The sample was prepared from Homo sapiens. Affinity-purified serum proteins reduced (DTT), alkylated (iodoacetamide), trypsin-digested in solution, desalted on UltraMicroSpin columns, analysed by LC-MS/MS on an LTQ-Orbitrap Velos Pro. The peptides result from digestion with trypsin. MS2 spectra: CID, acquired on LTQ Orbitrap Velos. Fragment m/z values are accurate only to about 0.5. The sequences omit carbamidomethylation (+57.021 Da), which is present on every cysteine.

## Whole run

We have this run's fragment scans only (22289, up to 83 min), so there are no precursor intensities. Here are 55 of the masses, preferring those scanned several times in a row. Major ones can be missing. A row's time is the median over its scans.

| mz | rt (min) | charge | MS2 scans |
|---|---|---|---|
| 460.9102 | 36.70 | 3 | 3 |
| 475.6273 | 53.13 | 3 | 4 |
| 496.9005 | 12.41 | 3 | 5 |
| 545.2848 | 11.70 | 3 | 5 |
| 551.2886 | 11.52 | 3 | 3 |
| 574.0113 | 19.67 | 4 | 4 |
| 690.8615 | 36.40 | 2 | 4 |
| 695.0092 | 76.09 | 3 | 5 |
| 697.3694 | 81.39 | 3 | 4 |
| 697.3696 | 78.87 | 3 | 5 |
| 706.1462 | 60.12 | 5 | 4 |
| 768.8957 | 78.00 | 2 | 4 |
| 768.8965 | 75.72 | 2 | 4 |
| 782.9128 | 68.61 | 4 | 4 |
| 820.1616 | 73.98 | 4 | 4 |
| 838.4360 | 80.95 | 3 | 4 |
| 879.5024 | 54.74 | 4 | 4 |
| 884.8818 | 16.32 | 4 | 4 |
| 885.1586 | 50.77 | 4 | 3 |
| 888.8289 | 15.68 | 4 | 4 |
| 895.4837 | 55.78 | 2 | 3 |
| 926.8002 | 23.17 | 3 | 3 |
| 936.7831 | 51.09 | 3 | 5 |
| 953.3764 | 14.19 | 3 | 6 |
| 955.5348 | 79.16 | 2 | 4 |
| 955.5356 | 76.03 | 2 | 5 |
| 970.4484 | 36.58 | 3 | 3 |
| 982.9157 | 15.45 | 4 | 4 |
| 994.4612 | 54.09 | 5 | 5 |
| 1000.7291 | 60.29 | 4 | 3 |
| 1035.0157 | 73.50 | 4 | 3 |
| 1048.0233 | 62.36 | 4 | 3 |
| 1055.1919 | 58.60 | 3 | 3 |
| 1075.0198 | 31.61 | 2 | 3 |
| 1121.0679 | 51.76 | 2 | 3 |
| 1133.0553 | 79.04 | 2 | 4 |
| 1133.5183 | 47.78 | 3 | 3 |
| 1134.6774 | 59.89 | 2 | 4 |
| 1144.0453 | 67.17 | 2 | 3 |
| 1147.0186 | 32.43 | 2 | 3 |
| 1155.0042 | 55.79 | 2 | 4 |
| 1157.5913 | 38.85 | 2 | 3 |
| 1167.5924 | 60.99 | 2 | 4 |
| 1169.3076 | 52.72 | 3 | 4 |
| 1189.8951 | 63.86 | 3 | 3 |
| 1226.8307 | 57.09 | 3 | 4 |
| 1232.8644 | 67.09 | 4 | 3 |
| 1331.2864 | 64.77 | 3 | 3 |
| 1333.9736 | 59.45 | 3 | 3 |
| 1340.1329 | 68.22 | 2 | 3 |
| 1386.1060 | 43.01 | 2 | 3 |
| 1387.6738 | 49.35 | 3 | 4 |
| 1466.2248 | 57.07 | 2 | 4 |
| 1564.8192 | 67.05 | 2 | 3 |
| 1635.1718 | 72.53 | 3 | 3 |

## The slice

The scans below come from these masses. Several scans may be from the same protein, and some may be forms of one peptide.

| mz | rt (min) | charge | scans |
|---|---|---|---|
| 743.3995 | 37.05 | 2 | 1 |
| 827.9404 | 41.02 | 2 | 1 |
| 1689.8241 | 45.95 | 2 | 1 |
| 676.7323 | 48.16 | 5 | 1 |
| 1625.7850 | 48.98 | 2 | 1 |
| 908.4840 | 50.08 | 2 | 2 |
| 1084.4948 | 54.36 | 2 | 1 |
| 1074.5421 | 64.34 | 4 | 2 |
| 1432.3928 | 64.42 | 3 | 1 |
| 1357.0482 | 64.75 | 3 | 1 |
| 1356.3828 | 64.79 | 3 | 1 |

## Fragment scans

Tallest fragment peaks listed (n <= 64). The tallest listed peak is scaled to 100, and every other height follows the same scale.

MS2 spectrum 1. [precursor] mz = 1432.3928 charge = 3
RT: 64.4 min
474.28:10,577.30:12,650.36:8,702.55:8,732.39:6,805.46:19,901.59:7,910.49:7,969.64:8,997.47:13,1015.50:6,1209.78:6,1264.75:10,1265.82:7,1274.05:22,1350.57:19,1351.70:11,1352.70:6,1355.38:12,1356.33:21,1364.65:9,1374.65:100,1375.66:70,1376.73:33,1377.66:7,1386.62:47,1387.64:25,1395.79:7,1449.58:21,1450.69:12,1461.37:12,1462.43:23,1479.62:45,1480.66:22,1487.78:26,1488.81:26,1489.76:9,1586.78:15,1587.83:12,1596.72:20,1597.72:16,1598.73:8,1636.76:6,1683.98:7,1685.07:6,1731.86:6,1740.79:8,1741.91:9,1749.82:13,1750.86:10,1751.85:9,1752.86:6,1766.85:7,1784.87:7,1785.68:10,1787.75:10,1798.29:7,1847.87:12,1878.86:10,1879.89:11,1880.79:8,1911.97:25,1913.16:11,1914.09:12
ID: IRAYYENSPQQVFSTEFEVKEYVLPSFEVIVEPTEK - strong, 90%
Source protein: Complement C3 (C3, P01024)
Peak assignments:
474.28:10 [y4],577.30:12 [none],650.36:8 [b5-NH3],702.55:8 [none],732.39:6 [none],805.46:19 [none],901.59:7 [none],910.49:7 [b7],969.64:8 [none],997.47:13 [b8],1015.50:6 [none],1209.78:6 [none],1264.75:10 [b21-H2O(2+) or y32(3+)],1265.82:7 [none],1274.05:22 [b21(2+)],1350.57:19 [b11],1351.70:11 [b11+i],1352.70:6 [none],1355.38:12 [b22(2+)],1356.33:21 [none],1364.65:9 [none],1374.65:100 [y12],1375.66:70 [y12+i],1376.73:33 [none],1377.66:7 [none],1386.62:47 [none],1387.64:25 [none],1395.79:7 [b23-H2O(2+)],1449.58:21 [b12],1450.69:12 [b12+i],1461.37:12 [b24(2+)],1462.43:23 [none],1479.62:45 [none],1480.66:22 [none],1487.78:26 [y13],1488.81:26 [y13+i],1489.76:9 [none],1586.78:15 [y14],1587.83:12 [y14+i],1596.72:20 [b13],1597.72:16 [b13+i],1598.73:8 [none],1636.76:6 [none],1683.98:7 [none],1685.07:6 [none],1731.86:6 [none],1740.79:8 [b29(2+)],1741.91:9 [none],1749.82:13 [y15],1750.86:10 [y15+i],1751.85:9 [none],1752.86:6 [none],1766.85:7 [b15-H2O],1784.87:7 [b15],1785.68:10 [none],1787.75:10 [none],1798.29:7 [none],1847.87:12 [none],1878.86:10 [y16],1879.89:11 [y16+i],1880.79:8 [none],1911.97:25 [none],1913.16:11 [none],1914.09:12 [none]

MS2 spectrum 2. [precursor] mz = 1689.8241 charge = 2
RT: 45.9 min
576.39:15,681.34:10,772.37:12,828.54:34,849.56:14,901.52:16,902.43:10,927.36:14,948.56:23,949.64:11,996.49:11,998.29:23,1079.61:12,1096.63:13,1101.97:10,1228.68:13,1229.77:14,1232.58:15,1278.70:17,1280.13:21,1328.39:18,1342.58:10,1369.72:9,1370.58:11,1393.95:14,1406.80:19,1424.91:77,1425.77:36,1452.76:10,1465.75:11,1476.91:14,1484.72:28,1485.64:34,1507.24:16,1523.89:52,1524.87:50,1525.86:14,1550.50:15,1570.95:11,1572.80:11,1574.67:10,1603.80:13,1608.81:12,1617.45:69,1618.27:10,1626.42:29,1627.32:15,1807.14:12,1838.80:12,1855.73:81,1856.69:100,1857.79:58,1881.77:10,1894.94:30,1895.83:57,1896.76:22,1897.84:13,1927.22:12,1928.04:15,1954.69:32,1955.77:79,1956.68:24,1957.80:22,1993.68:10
ID: LESEETMVLEAHDAQGDVPVTVTVHDFPGKK - strong, 90%
Source protein: Complement C3 (C3, P01024)
Peak assignments:
576.39:15 [y5],681.34:10 [none],772.37:12 [none],828.54:34 [y7],849.56:14 [none],901.52:16 [b8-H2O],902.43:10 [b8-H2O+i],927.36:14 [y8],948.56:23 [none],949.64:11 [none],996.49:11 [none],998.29:23 [none],1079.61:12 [none],1096.63:13 [none],1101.97:10 [none],1228.68:13 [y11],1229.77:14 [none],1232.58:15 [b11],1278.70:17 [none],1280.13:21 [y24(2+)],1328.39:18 [none],1342.58:10 [none],1369.72:9 [b12],1370.58:11 [none],1393.95:14 [none],1406.80:19 [y13-H2O],1424.91:77 [y13],1425.77:36 [y13+i],1452.76:10 [none],1465.75:11 [none],1476.91:14 [none],1484.72:28 [b13],1485.64:34 [none],1507.24:16 [none],1523.89:52 [y14],1524.87:50 [y14+i],1525.86:14 [none],1550.50:15 [none],1570.95:11 [none],1572.80:11 [none],1574.67:10 [none],1603.80:13 [none],1608.81:12 [none],1617.45:69 [none],1618.27:10 [none],1626.42:29 [none],1627.32:15 [none],1807.14:12 [none],1838.80:12 [b17-NH3],1855.73:81 [b17],1856.69:100 [b17+i],1857.79:58 [none],1881.77:10 [none],1894.94:30 [y18],1895.83:57 [none],1896.76:22 [none],1897.84:13 [none],1927.22:12 [none],1928.04:15 [none],1954.69:32 [b18],1955.77:79 [none],1956.68:24 [none],1957.80:22 [none],1993.68:10 [none]

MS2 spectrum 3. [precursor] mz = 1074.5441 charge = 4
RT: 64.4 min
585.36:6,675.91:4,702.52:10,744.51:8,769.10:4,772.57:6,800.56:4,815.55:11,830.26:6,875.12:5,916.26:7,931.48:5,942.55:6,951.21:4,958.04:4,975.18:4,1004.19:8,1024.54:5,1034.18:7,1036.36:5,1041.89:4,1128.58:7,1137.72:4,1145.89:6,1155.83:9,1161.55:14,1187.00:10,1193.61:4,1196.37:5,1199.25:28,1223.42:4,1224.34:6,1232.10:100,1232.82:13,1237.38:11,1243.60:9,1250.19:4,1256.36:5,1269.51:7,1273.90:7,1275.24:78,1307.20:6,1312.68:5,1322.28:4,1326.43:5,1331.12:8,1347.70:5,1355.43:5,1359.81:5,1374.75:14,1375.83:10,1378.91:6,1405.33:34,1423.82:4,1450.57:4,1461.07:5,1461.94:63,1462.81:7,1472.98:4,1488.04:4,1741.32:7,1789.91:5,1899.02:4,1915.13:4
Same neutral mass as scan 1, in a different charge state and at about the same time. Shared peaks include scan 1's b21(2+), b22(2+), y12 and y13.
ID: IRAYYENSPQQVFSTEFEVKEYVLPSFEVIVEPTEK - strong, 90%
Source protein: Complement C3 (C3, P01024)
Peak assignments:
585.36:6 [y5-H2O],675.91:4 [b11(2+)],702.52:10 [y6],744.51:8 [y13(2+)],769.10:4 [none],772.57:6 [none],800.56:4 [none],815.55:11 [y7],830.26:6 [none],875.12:5 [none],916.26:7 [none],931.48:5 [none],942.55:6 [none],951.21:4 [none],958.04:4 [none],975.18:4 [none],1004.19:8 [y17(2+)],1024.54:5 [none],1034.18:7 [none],1036.36:5 [none],1041.89:4 [none],1128.58:7 [none],1137.72:4 [none],1145.89:6 [none],1155.83:9 [none],1161.55:14 [none],1187.00:10 [none],1193.61:4 [none],1196.37:5 [none],1199.25:28 [none],1223.42:4 [none],1224.34:6 [none],1232.10:100 [b31(3+)],1232.82:13 [none],1237.38:11 [none],1243.60:9 [none],1250.19:4 [none],1256.36:5 [y21(2+)],1269.51:7 [none],1273.90:7 [b21(2+)],1275.24:78 [none],1307.20:6 [none],1312.68:5 [none],1322.28:4 [none],1326.43:5 [none],1331.12:8 [none],1347.70:5 [none],1355.43:5 [b22(2+)],1359.81:5 [none],1374.75:14 [y12],1375.83:10 [y12+i],1378.91:6 [none],1405.33:34 [none],1423.82:4 [y24(2+)],1450.57:4 [none],1461.07:5 [none],1461.94:63 [none],1462.81:7 [none],1472.98:4 [none],1488.04:4 [y13],1741.32:7 [none],1789.91:5 [none],1899.02:4 [none],1915.13:4 [none]

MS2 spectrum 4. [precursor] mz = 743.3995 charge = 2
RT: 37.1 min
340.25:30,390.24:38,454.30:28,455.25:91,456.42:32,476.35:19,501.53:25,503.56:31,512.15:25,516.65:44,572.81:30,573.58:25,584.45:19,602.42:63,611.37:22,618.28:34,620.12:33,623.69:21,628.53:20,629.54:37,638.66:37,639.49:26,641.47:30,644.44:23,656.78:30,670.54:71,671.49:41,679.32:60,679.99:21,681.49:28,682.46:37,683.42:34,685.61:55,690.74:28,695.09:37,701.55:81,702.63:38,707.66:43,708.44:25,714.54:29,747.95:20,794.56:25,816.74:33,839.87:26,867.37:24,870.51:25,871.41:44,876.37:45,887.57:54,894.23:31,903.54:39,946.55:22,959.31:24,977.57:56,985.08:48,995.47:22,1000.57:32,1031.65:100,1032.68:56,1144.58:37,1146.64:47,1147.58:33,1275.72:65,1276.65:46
ID: PIEDGSGEVVLSRK - very strong, 99%
Source protein: Complement C3 (C3, P01024)
Peak assignments:
340.25:30 [b3],390.24:38 [y3],454.30:28 [none],455.25:91 [b4],456.42:32 [b4+i],476.35:19 [none],501.53:25 [none],503.56:31 [none],512.15:25 [b5],516.65:44 [none],572.81:30 [none],573.58:25 [none],584.45:19 [y5-H2O],602.42:63 [y5],611.37:22 [none],618.28:34 [none],620.12:33 [none],623.69:21 [none],628.53:20 [none],629.54:37 [none],638.66:37 [y12(2+)],639.49:26 [none],641.47:30 [none],644.44:23 [none],656.78:30 [none],670.54:71 [none],671.49:41 [none],679.32:60 [none],679.99:21 [none],681.49:28 [none],682.46:37 [none],683.42:34 [none],685.61:55 [none],690.74:28 [none],695.09:37 [y13(2+)],701.55:81 [y6],702.63:38 [y6+i],707.66:43 [none],708.44:25 [none],714.54:29 [none],747.95:20 [none],794.56:25 [none],816.74:33 [none],839.87:26 [none],867.37:24 [none],870.51:25 [y8-NH3],871.41:44 [none],876.37:45 [none],887.57:54 [y8],894.23:31 [none],903.54:39 [none],946.55:22 [none],959.31:24 [none],977.57:56 [none],985.08:48 [none],995.47:22 [none],1000.57:32 [none],1031.65:100 [y10],1032.68:56 [y10+i],1144.58:37 [none],1146.64:47 [y11],1147.58:33 [y11+i],1275.72:65 [y12],1276.65:46 [y12+i]

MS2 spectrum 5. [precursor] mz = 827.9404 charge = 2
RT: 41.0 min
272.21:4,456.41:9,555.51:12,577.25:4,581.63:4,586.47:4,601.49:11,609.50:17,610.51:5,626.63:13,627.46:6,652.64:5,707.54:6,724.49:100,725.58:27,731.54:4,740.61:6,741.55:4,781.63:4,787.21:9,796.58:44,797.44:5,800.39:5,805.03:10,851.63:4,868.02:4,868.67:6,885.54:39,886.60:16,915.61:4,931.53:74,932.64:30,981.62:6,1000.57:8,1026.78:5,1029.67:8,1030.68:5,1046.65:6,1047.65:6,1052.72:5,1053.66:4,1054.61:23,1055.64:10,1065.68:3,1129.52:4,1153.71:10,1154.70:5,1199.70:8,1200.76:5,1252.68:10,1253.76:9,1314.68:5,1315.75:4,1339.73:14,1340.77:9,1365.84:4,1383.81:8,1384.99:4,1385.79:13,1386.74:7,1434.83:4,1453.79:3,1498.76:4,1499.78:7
ID: RIPIEDGSGEVVLS(+27.99)R - strong, 85%
Source protein: Complement C3 (C3, P01024)
Peak assignments:
272.21:4 [y2-H2O],456.41:9 [none],555.51:12 [none],577.25:4 [none],581.63:4 [none],586.47:4 [none],601.49:11 [y5],609.50:17 [b5],610.51:5 [b5+i],626.63:13 [none],627.46:6 [none],652.64:5 [none],707.54:6 [b6-NH3],724.49:100 [b6],725.58:27 [b6+i],731.54:4 [none],740.61:6 [none],741.55:4 [none],781.63:4 [b7],787.21:9 [none],796.58:44 [none],797.44:5 [none],800.39:5 [none],805.03:10 [none],851.63:4 [b8-NH3],868.02:4 [none],868.67:6 [b8],885.54:39 [none],886.60:16 [none],915.61:4 [none],931.53:74 [y9],932.64:30 [y9+i],981.62:6 [none],1000.57:8 [none],1026.78:5 [none],1029.67:8 [none],1030.68:5 [none],1046.65:6 [y10],1047.65:6 [none],1052.72:5 [none],1053.66:4 [none],1054.61:23 [b10],1055.64:10 [b10+i],1065.68:3 [none],1129.52:4 [none],1153.71:10 [b11],1154.70:5 [b11+i],1199.70:8 [none],1200.76:5 [none],1252.68:10 [b12],1253.76:9 [b12+i],1314.68:5 [none],1315.75:4 [none],1339.73:14 [none],1340.77:9 [none],1365.84:4 [b13],1383.81:8 [none],1384.99:4 [none],1385.79:13 [y13],1386.74:7 [y13+i],1434.83:4 [none],1453.79:3 [none],1498.76:4 [y14],1499.78:7 [none]

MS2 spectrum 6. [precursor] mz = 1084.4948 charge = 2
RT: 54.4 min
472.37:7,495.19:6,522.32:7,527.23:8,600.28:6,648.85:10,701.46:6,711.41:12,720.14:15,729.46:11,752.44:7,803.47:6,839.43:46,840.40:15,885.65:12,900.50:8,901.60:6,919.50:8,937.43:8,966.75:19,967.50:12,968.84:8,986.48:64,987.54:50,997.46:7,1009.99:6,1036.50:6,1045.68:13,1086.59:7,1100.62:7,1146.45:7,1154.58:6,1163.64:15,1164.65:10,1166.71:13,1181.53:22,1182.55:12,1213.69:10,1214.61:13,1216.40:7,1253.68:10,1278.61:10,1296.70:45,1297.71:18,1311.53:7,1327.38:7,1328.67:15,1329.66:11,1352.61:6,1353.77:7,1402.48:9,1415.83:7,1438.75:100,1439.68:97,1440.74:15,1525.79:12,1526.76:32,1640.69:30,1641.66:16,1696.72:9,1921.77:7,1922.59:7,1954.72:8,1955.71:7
ID: AYYEN(+0.98)SPQQVFSTEFEVK picked at isotope +1 - moderate, 80%; AYYENSPQQ(+0.98)VFSTEFEVK picked at isotope +1 - very weak, 10%
Source protein: Complement C3 (C3, P01024)
Peak assignments (best match):
472.37:7 [none],495.19:6 [none],522.32:7 [y4],527.23:8 [b4],600.28:6 [none],648.85:10 [none],701.46:6 [none],711.41:12 [none],720.14:15 [y12(2+)],729.46:11 [b6],752.44:7 [y6],803.47:6 [none],839.43:46 [y7],840.40:15 [y7+i],885.65:12 [y15(2+)],900.50:8 [none],901.60:6 [none],919.50:8 [none],937.43:8 [b8-NH3],966.75:19 [none],967.50:12 [none],968.84:8 [none],986.48:64 [y8],987.54:50 [y8+i],997.46:7 [none],1009.99:6 [none],1036.50:6 [none],1045.68:13 [none],1086.59:7 [none],1100.62:7 [none],1146.45:7 [none],1154.58:6 [none],1163.64:15 [b10-H2O],1164.65:10 [b10-H2O+i],1166.71:13 [none],1181.53:22 [b10],1182.55:12 [b10+i],1213.69:10 [y10],1214.61:13 [none],1216.40:7 [none],1253.68:10 [none],1278.61:10 [none],1296.70:45 [none],1297.71:18 [none],1311.53:7 [b11-NH3],1327.38:7 [none],1328.67:15 [b11],1329.66:11 [b11+i],1352.61:6 [none],1353.77:7 [none],1402.48:9 [none],1415.83:7 [none],1438.75:100 [y12],1439.68:97 [y12+i],1440.74:15 [none],1525.79:12 [y13],1526.76:32 [none],1640.69:30 [y14],1641.66:16 [y14+i],1696.72:9 [none],1921.77:7 [b16],1922.59:7 [b16+i],1954.72:8 [none],1955.71:7 [none]

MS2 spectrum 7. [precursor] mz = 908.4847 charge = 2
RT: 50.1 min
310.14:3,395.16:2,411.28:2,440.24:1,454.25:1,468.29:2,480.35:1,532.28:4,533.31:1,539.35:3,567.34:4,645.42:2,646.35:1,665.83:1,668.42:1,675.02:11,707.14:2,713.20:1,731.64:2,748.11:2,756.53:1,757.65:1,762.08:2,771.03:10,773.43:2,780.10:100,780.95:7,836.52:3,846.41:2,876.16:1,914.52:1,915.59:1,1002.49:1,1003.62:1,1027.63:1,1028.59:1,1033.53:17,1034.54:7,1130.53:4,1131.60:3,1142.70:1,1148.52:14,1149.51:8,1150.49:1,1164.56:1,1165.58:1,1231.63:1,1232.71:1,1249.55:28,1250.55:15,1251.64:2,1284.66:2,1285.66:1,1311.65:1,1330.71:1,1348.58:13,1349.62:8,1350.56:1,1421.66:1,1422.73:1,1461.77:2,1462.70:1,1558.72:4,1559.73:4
ID: SGIPIVTS(+27.99)PYQIHFTK - strong, 90%
Source protein: Complement C3 (C3, P01024)
Peak assignments:
310.14:3 [none],395.16:2 [y3],411.28:2 [none],440.24:1 [none],454.25:1 [none],468.29:2 [none],480.35:1 [none],532.28:4 [y4],533.31:1 [y4+i],539.35:3 [a6],567.34:4 [b6],645.42:2 [none],646.35:1 [none],665.83:1 [none],668.42:1 [none],675.02:11 [y11(2+)],707.14:2 [none],713.20:1 [none],731.64:2 [none],748.11:2 [none],756.53:1 [none],757.65:1 [none],762.08:2 [none],771.03:10 [y13-H2O(2+)],773.43:2 [none],780.10:100 [y13(2+)],780.95:7 [none],836.52:3 [y14(2+)],846.41:2 [none],876.16:1 [none],914.52:1 [none],915.59:1 [none],1002.49:1 [none],1003.62:1 [none],1027.63:1 [none],1028.59:1 [none],1033.53:17 [y8],1034.54:7 [y8+i],1130.53:4 [y9-H2O],1131.60:3 [none],1142.70:1 [none],1148.52:14 [y9],1149.51:8 [y9+i],1150.49:1 [none],1164.56:1 [none],1165.58:1 [none],1231.63:1 [none],1232.71:1 [none],1249.55:28 [y10],1250.55:15 [y10+i],1251.64:2 [none],1284.66:2 [none],1285.66:1 [none],1311.65:1 [none],1330.71:1 [none],1348.58:13 [y11],1349.62:8 [y11+i],1350.56:1 [none],1421.66:1 [none],1422.73:1 [none],1461.77:2 [none],1462.70:1 [none],1558.72:4 [y13],1559.73:4 [y13+i]

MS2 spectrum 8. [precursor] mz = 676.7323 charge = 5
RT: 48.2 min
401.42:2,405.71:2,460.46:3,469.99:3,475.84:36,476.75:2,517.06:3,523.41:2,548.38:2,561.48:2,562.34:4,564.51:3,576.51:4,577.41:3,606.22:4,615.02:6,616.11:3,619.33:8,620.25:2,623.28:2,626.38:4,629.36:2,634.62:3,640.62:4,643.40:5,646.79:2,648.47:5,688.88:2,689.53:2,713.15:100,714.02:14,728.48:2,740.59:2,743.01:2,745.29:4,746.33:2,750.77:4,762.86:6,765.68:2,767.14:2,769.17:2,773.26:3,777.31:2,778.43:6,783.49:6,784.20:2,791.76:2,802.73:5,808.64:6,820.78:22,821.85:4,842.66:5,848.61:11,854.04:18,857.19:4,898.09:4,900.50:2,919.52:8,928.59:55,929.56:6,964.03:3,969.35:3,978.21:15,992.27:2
ID: LESEETMVLEAHDAQ(+0.98)GDVPVTVTVHDFPGKK - weak, 45%; LESEETMVLEAHDAQGDVPVTVTVHDFPGKK picked at isotope +1 - very weak, 25%
Source protein: Complement C3 (C3, P01024), if the peptide is right
Peak assignments (best match):
401.42:2 [none],405.71:2 [none],460.46:3 [none],469.99:3 [none],475.84:36 [none],476.75:2 [none],517.06:3 [none],523.41:2 [none],548.38:2 [none],561.48:2 [none],562.34:4 [none],564.51:3 [none],576.51:4 [y5],577.41:3 [none],606.22:4 [none],615.02:6 [none],616.11:3 [none],619.33:8 [none],620.25:2 [none],623.28:2 [none],626.38:4 [none],629.36:2 [none],634.62:3 [none],640.62:4 [none],643.40:5 [none],646.79:2 [none],648.47:5 [none],688.88:2 [none],689.53:2 [b6],713.15:100 [y13(2+)],714.02:14 [none],728.48:2 [none],740.59:2 [none],743.01:2 [none],745.29:4 [none],746.33:2 [none],750.77:4 [none],762.86:6 [none],765.68:2 [none],767.14:2 [none],769.17:2 [none],773.26:3 [none],777.31:2 [none],778.43:6 [none],783.49:6 [none],784.20:2 [none],791.76:2 [none],802.73:5 [none],808.64:6 [none],820.78:22 [none],821.85:4 [none],842.66:5 [none],848.61:11 [y16(2+)],854.04:18 [none],857.19:4 [none],898.09:4 [none],900.50:2 [none],919.52:8 [b8],928.59:55 [b17(2+)],929.56:6 [none],964.03:3 [none],969.35:3 [none],978.21:15 [none],992.27:2 [none]

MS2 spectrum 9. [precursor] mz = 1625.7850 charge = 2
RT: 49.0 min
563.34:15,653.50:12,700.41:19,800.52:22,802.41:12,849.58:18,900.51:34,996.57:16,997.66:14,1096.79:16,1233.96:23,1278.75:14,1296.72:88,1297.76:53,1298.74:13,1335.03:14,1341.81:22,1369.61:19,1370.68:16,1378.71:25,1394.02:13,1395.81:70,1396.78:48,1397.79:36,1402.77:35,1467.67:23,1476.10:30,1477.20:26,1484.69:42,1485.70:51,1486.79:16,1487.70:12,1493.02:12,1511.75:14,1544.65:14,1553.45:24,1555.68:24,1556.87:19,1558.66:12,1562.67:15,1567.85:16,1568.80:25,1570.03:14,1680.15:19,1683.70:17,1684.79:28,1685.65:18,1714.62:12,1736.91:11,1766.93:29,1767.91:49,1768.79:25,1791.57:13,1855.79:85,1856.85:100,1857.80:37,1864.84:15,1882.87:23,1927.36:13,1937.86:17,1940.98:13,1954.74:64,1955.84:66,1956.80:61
Relative to scan 2, the neutral mass is about 128.08 Da lighter. Shared peaks include scan 2's b12, b13 and b17. Moved by the same mass: that scan's y7 to 700.41 (y6 here), y13 to 1296.72 (y12 here), y14 to 1395.81 (y13 here), y18 to 1766.93 (y17 here).
ID: LESEETMVLEAHDAQGDVPVTVTVHDFPGK - strong, 90%
Source protein: Complement C3 (C3, P01024)
Peak assignments:
563.34:15 [y5],653.50:12 [none],700.41:19 [y6],800.52:22 [none],802.41:12 [b7-H2O],849.58:18 [none],900.51:34 [y8],996.57:16 [none],997.66:14 [none],1096.79:16 [none],1233.96:23 [none],1278.75:14 [y12-H2O],1296.72:88 [y12],1297.76:53 [y12+i],1298.74:13 [none],1335.03:14 [none],1341.81:22 [none],1369.61:19 [b12],1370.68:16 [b12+i],1378.71:25 [y13-NH3],1394.02:13 [none],1395.81:70 [y13],1396.78:48 [y13+i],1397.79:36 [none],1402.77:35 [none],1467.67:23 [none],1476.10:30 [none],1477.20:26 [none],1484.69:42 [b13],1485.70:51 [none],1486.79:16 [none],1487.70:12 [none],1493.02:12 [none],1511.75:14 [none],1544.65:14 [none],1553.45:24 [none],1555.68:24 [b14],1556.87:19 [b14+i],1558.66:12 [none],1562.67:15 [none],1567.85:16 [y15],1568.80:25 [none],1570.03:14 [none],1680.15:19 [none],1683.70:17 [b15],1684.79:28 [none],1685.65:18 [none],1714.62:12 [none],1736.91:11 [none],1766.93:29 [y17],1767.91:49 [none],1768.79:25 [none],1791.57:13 [none],1855.79:85 [b17],1856.85:100 [b17+i],1857.80:37 [none],1864.84:15 [none],1882.87:23 [none],1927.36:13 [none],1937.86:17 [b18-NH3],1940.98:13 [none],1954.74:64 [none],1955.84:66 [none],1956.80:61 [none]

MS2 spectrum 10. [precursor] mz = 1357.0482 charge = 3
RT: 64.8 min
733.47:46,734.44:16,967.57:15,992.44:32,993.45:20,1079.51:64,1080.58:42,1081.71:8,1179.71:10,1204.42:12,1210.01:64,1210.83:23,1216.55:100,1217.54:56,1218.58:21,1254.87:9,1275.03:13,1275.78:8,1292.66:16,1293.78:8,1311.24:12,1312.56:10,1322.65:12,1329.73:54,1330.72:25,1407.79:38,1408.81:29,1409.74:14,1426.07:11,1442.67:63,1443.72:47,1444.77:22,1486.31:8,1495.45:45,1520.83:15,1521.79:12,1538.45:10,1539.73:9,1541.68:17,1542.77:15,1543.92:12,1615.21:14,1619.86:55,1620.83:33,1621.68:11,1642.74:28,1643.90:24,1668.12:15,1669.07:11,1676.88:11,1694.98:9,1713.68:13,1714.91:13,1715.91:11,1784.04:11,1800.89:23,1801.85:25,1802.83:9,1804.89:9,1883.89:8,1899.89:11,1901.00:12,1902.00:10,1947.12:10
ID: VLLDGVQNPRAEDLVGKSLYVSATVILHSGSDMVQAER picked at isotope +2 - strong, 95%
Source protein: Complement C3 (C3, P01024)
Peak assignments:
733.47:46 [y6],734.44:16 [y6+i],967.57:15 [none],992.44:32 [y9],993.45:20 [y9+i],1079.51:64 [y10],1080.58:42 [y10+i],1081.71:8 [none],1179.71:10 [none],1204.42:12 [none],1210.01:64 [y34(3+)],1210.83:23 [none],1216.55:100 [y11],1217.54:56 [y11+i],1218.58:21 [none],1254.87:9 [b24-H2O(2+)],1275.03:13 [none],1275.78:8 [none],1292.66:16 [b12],1293.78:8 [b12+i],1311.24:12 [none],1312.56:10 [y12-NH3],1322.65:12 [none],1329.73:54 [y12],1330.72:25 [none],1407.79:38 [b13],1408.81:29 [b13+i],1409.74:14 [none],1426.07:11 [none],1442.67:63 [y13],1443.72:47 [y13+i],1444.77:22 [none],1486.31:8 [b28-NH3(2+) or b28-H2O(2+)],1495.45:45 [none],1520.83:15 [b14],1521.79:12 [b14+i],1538.45:10 [b29(2+)],1539.73:9 [none],1541.68:17 [y14],1542.77:15 [y14+i],1543.92:12 [none],1615.21:14 [y30(2+)],1619.86:55 [b15],1620.83:33 [b15+i],1621.68:11 [none],1642.74:28 [y15],1643.90:24 [y15+i],1668.12:15 [b32(2+)],1669.07:11 [none],1676.88:11 [b16],1694.98:9 [none],1713.68:13 [none],1714.91:13 [none],1715.91:11 [none],1784.04:11 [none],1800.89:23 [y17],1801.85:25 [y17+i],1802.83:9 [none],1804.89:9 [b17 or y34-H2O(2+)],1883.89:8 [none],1899.89:11 [y18],1901.00:12 [y18+i],1902.00:10 [none],1947.12:10 [b37(2+)]

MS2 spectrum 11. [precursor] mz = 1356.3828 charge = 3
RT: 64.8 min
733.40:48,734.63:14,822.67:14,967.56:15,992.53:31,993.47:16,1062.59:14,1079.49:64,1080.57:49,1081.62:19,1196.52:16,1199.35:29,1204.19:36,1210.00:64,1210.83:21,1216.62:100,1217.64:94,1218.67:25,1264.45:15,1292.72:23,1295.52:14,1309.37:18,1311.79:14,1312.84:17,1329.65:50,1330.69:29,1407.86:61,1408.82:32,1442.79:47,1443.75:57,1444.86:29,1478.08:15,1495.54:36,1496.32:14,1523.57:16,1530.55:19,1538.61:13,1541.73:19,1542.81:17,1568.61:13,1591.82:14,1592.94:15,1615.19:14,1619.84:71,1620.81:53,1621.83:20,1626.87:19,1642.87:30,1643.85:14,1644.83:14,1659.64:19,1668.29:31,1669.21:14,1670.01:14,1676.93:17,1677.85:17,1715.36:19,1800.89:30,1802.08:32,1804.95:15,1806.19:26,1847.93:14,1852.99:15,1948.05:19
ID: VLLDGVQNPRAEDLVGKSLYVSATVILHSGSDMVQAER - strong, 90%
Source protein: Complement C3 (C3, P01024)
Peak assignments:
733.40:48 [y6],734.63:14 [none],822.67:14 [none],967.56:15 [none],992.53:31 [y9],993.47:16 [y9+i],1062.59:14 [none],1079.49:64 [y10],1080.57:49 [y10+i],1081.62:19 [none],1196.52:16 [y22(2+)],1199.35:29 [none],1204.19:36 [b23-H2O(2+)],1210.00:64 [y34(3+)],1210.83:21 [none],1216.62:100 [y11],1217.64:94 [y11+i],1218.67:25 [none],1264.45:15 [none],1292.72:23 [b12],1295.52:14 [none],1309.37:18 [none],1311.79:14 [none],1312.84:17 [none],1329.65:50 [y12],1330.69:29 [none],1407.86:61 [b13],1408.82:32 [b13+i],1442.79:47 [y13],1443.75:57 [none],1444.86:29 [none],1478.08:15 [none],1495.54:36 [none],1496.32:14 [none],1523.57:16 [none],1530.55:19 [none],1538.61:13 [b29(2+)],1541.73:19 [y14],1542.81:17 [y14+i],1568.61:13 [none],1591.82:14 [none],1592.94:15 [none],1615.19:14 [y30(2+)],1619.84:71 [b15],1620.81:53 [b15+i],1621.83:20 [none],1626.87:19 [none],1642.87:30 [y15],1643.85:14 [y15+i],1644.83:14 [none],1659.64:19 [none],1668.29:31 [b32(2+)],1669.21:14 [none],1670.01:14 [none],1676.93:17 [b16],1677.85:17 [b16+i],1715.36:19 [none],1800.89:30 [y17],1802.08:32 [y17+i],1804.95:15 [b17 or y34-H2O(2+)],1806.19:26 [none],1847.93:14 [none],1852.99:15 [none],1948.05:19 [none]

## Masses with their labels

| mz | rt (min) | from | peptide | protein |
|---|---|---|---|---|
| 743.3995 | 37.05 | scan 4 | PIEDGSGEVVLSRK | C3 |
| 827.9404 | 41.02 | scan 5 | RIPIEDGSGEVVLS(+27.99)R | C3 |
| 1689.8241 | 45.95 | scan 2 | LESEETMVLEAHDAQGDVPVTVTVHDFPGKK | C3 |
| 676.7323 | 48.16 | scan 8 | LESEETMVLEAHDAQ(+0.98)GDVPVTVTVHDFPGKK (only a guess) | C3, if the peptide is right |
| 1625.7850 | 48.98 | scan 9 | LESEETMVLEAHDAQGDVPVTVTVHDFPGK | C3 |
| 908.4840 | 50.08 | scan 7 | SGIPIVTS(+27.99)PYQIHFTK | C3 |
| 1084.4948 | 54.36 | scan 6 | AYYEN(+0.98)SPQQVFSTEFEVK picked at isotope +1 (uncertain) | C3 |
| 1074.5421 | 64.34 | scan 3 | IRAYYENSPQQVFSTEFEVKEYVLPSFEVIVEPTEK | C3 |
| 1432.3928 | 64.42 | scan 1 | IRAYYENSPQQVFSTEFEVKEYVLPSFEVIVEPTEK | C3 |
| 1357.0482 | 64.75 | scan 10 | VLLDGVQNPRAEDLVGKSLYVSATVILHSGSDMVQAER picked at isotope +2 | C3 |
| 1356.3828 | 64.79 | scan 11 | VLLDGVQNPRAEDLVGKSLYVSATVILHSGSDMVQAER | C3 |

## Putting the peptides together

- Scans 1, 2, 3, 4, 5, 6, 7, 9, 10 and 11: 8 peptides of Complement C3 (C3, P01024). These scans cover residues 36-66, 206-241 and 290-359 of its 1663 residues. Scan 8 may belong here too.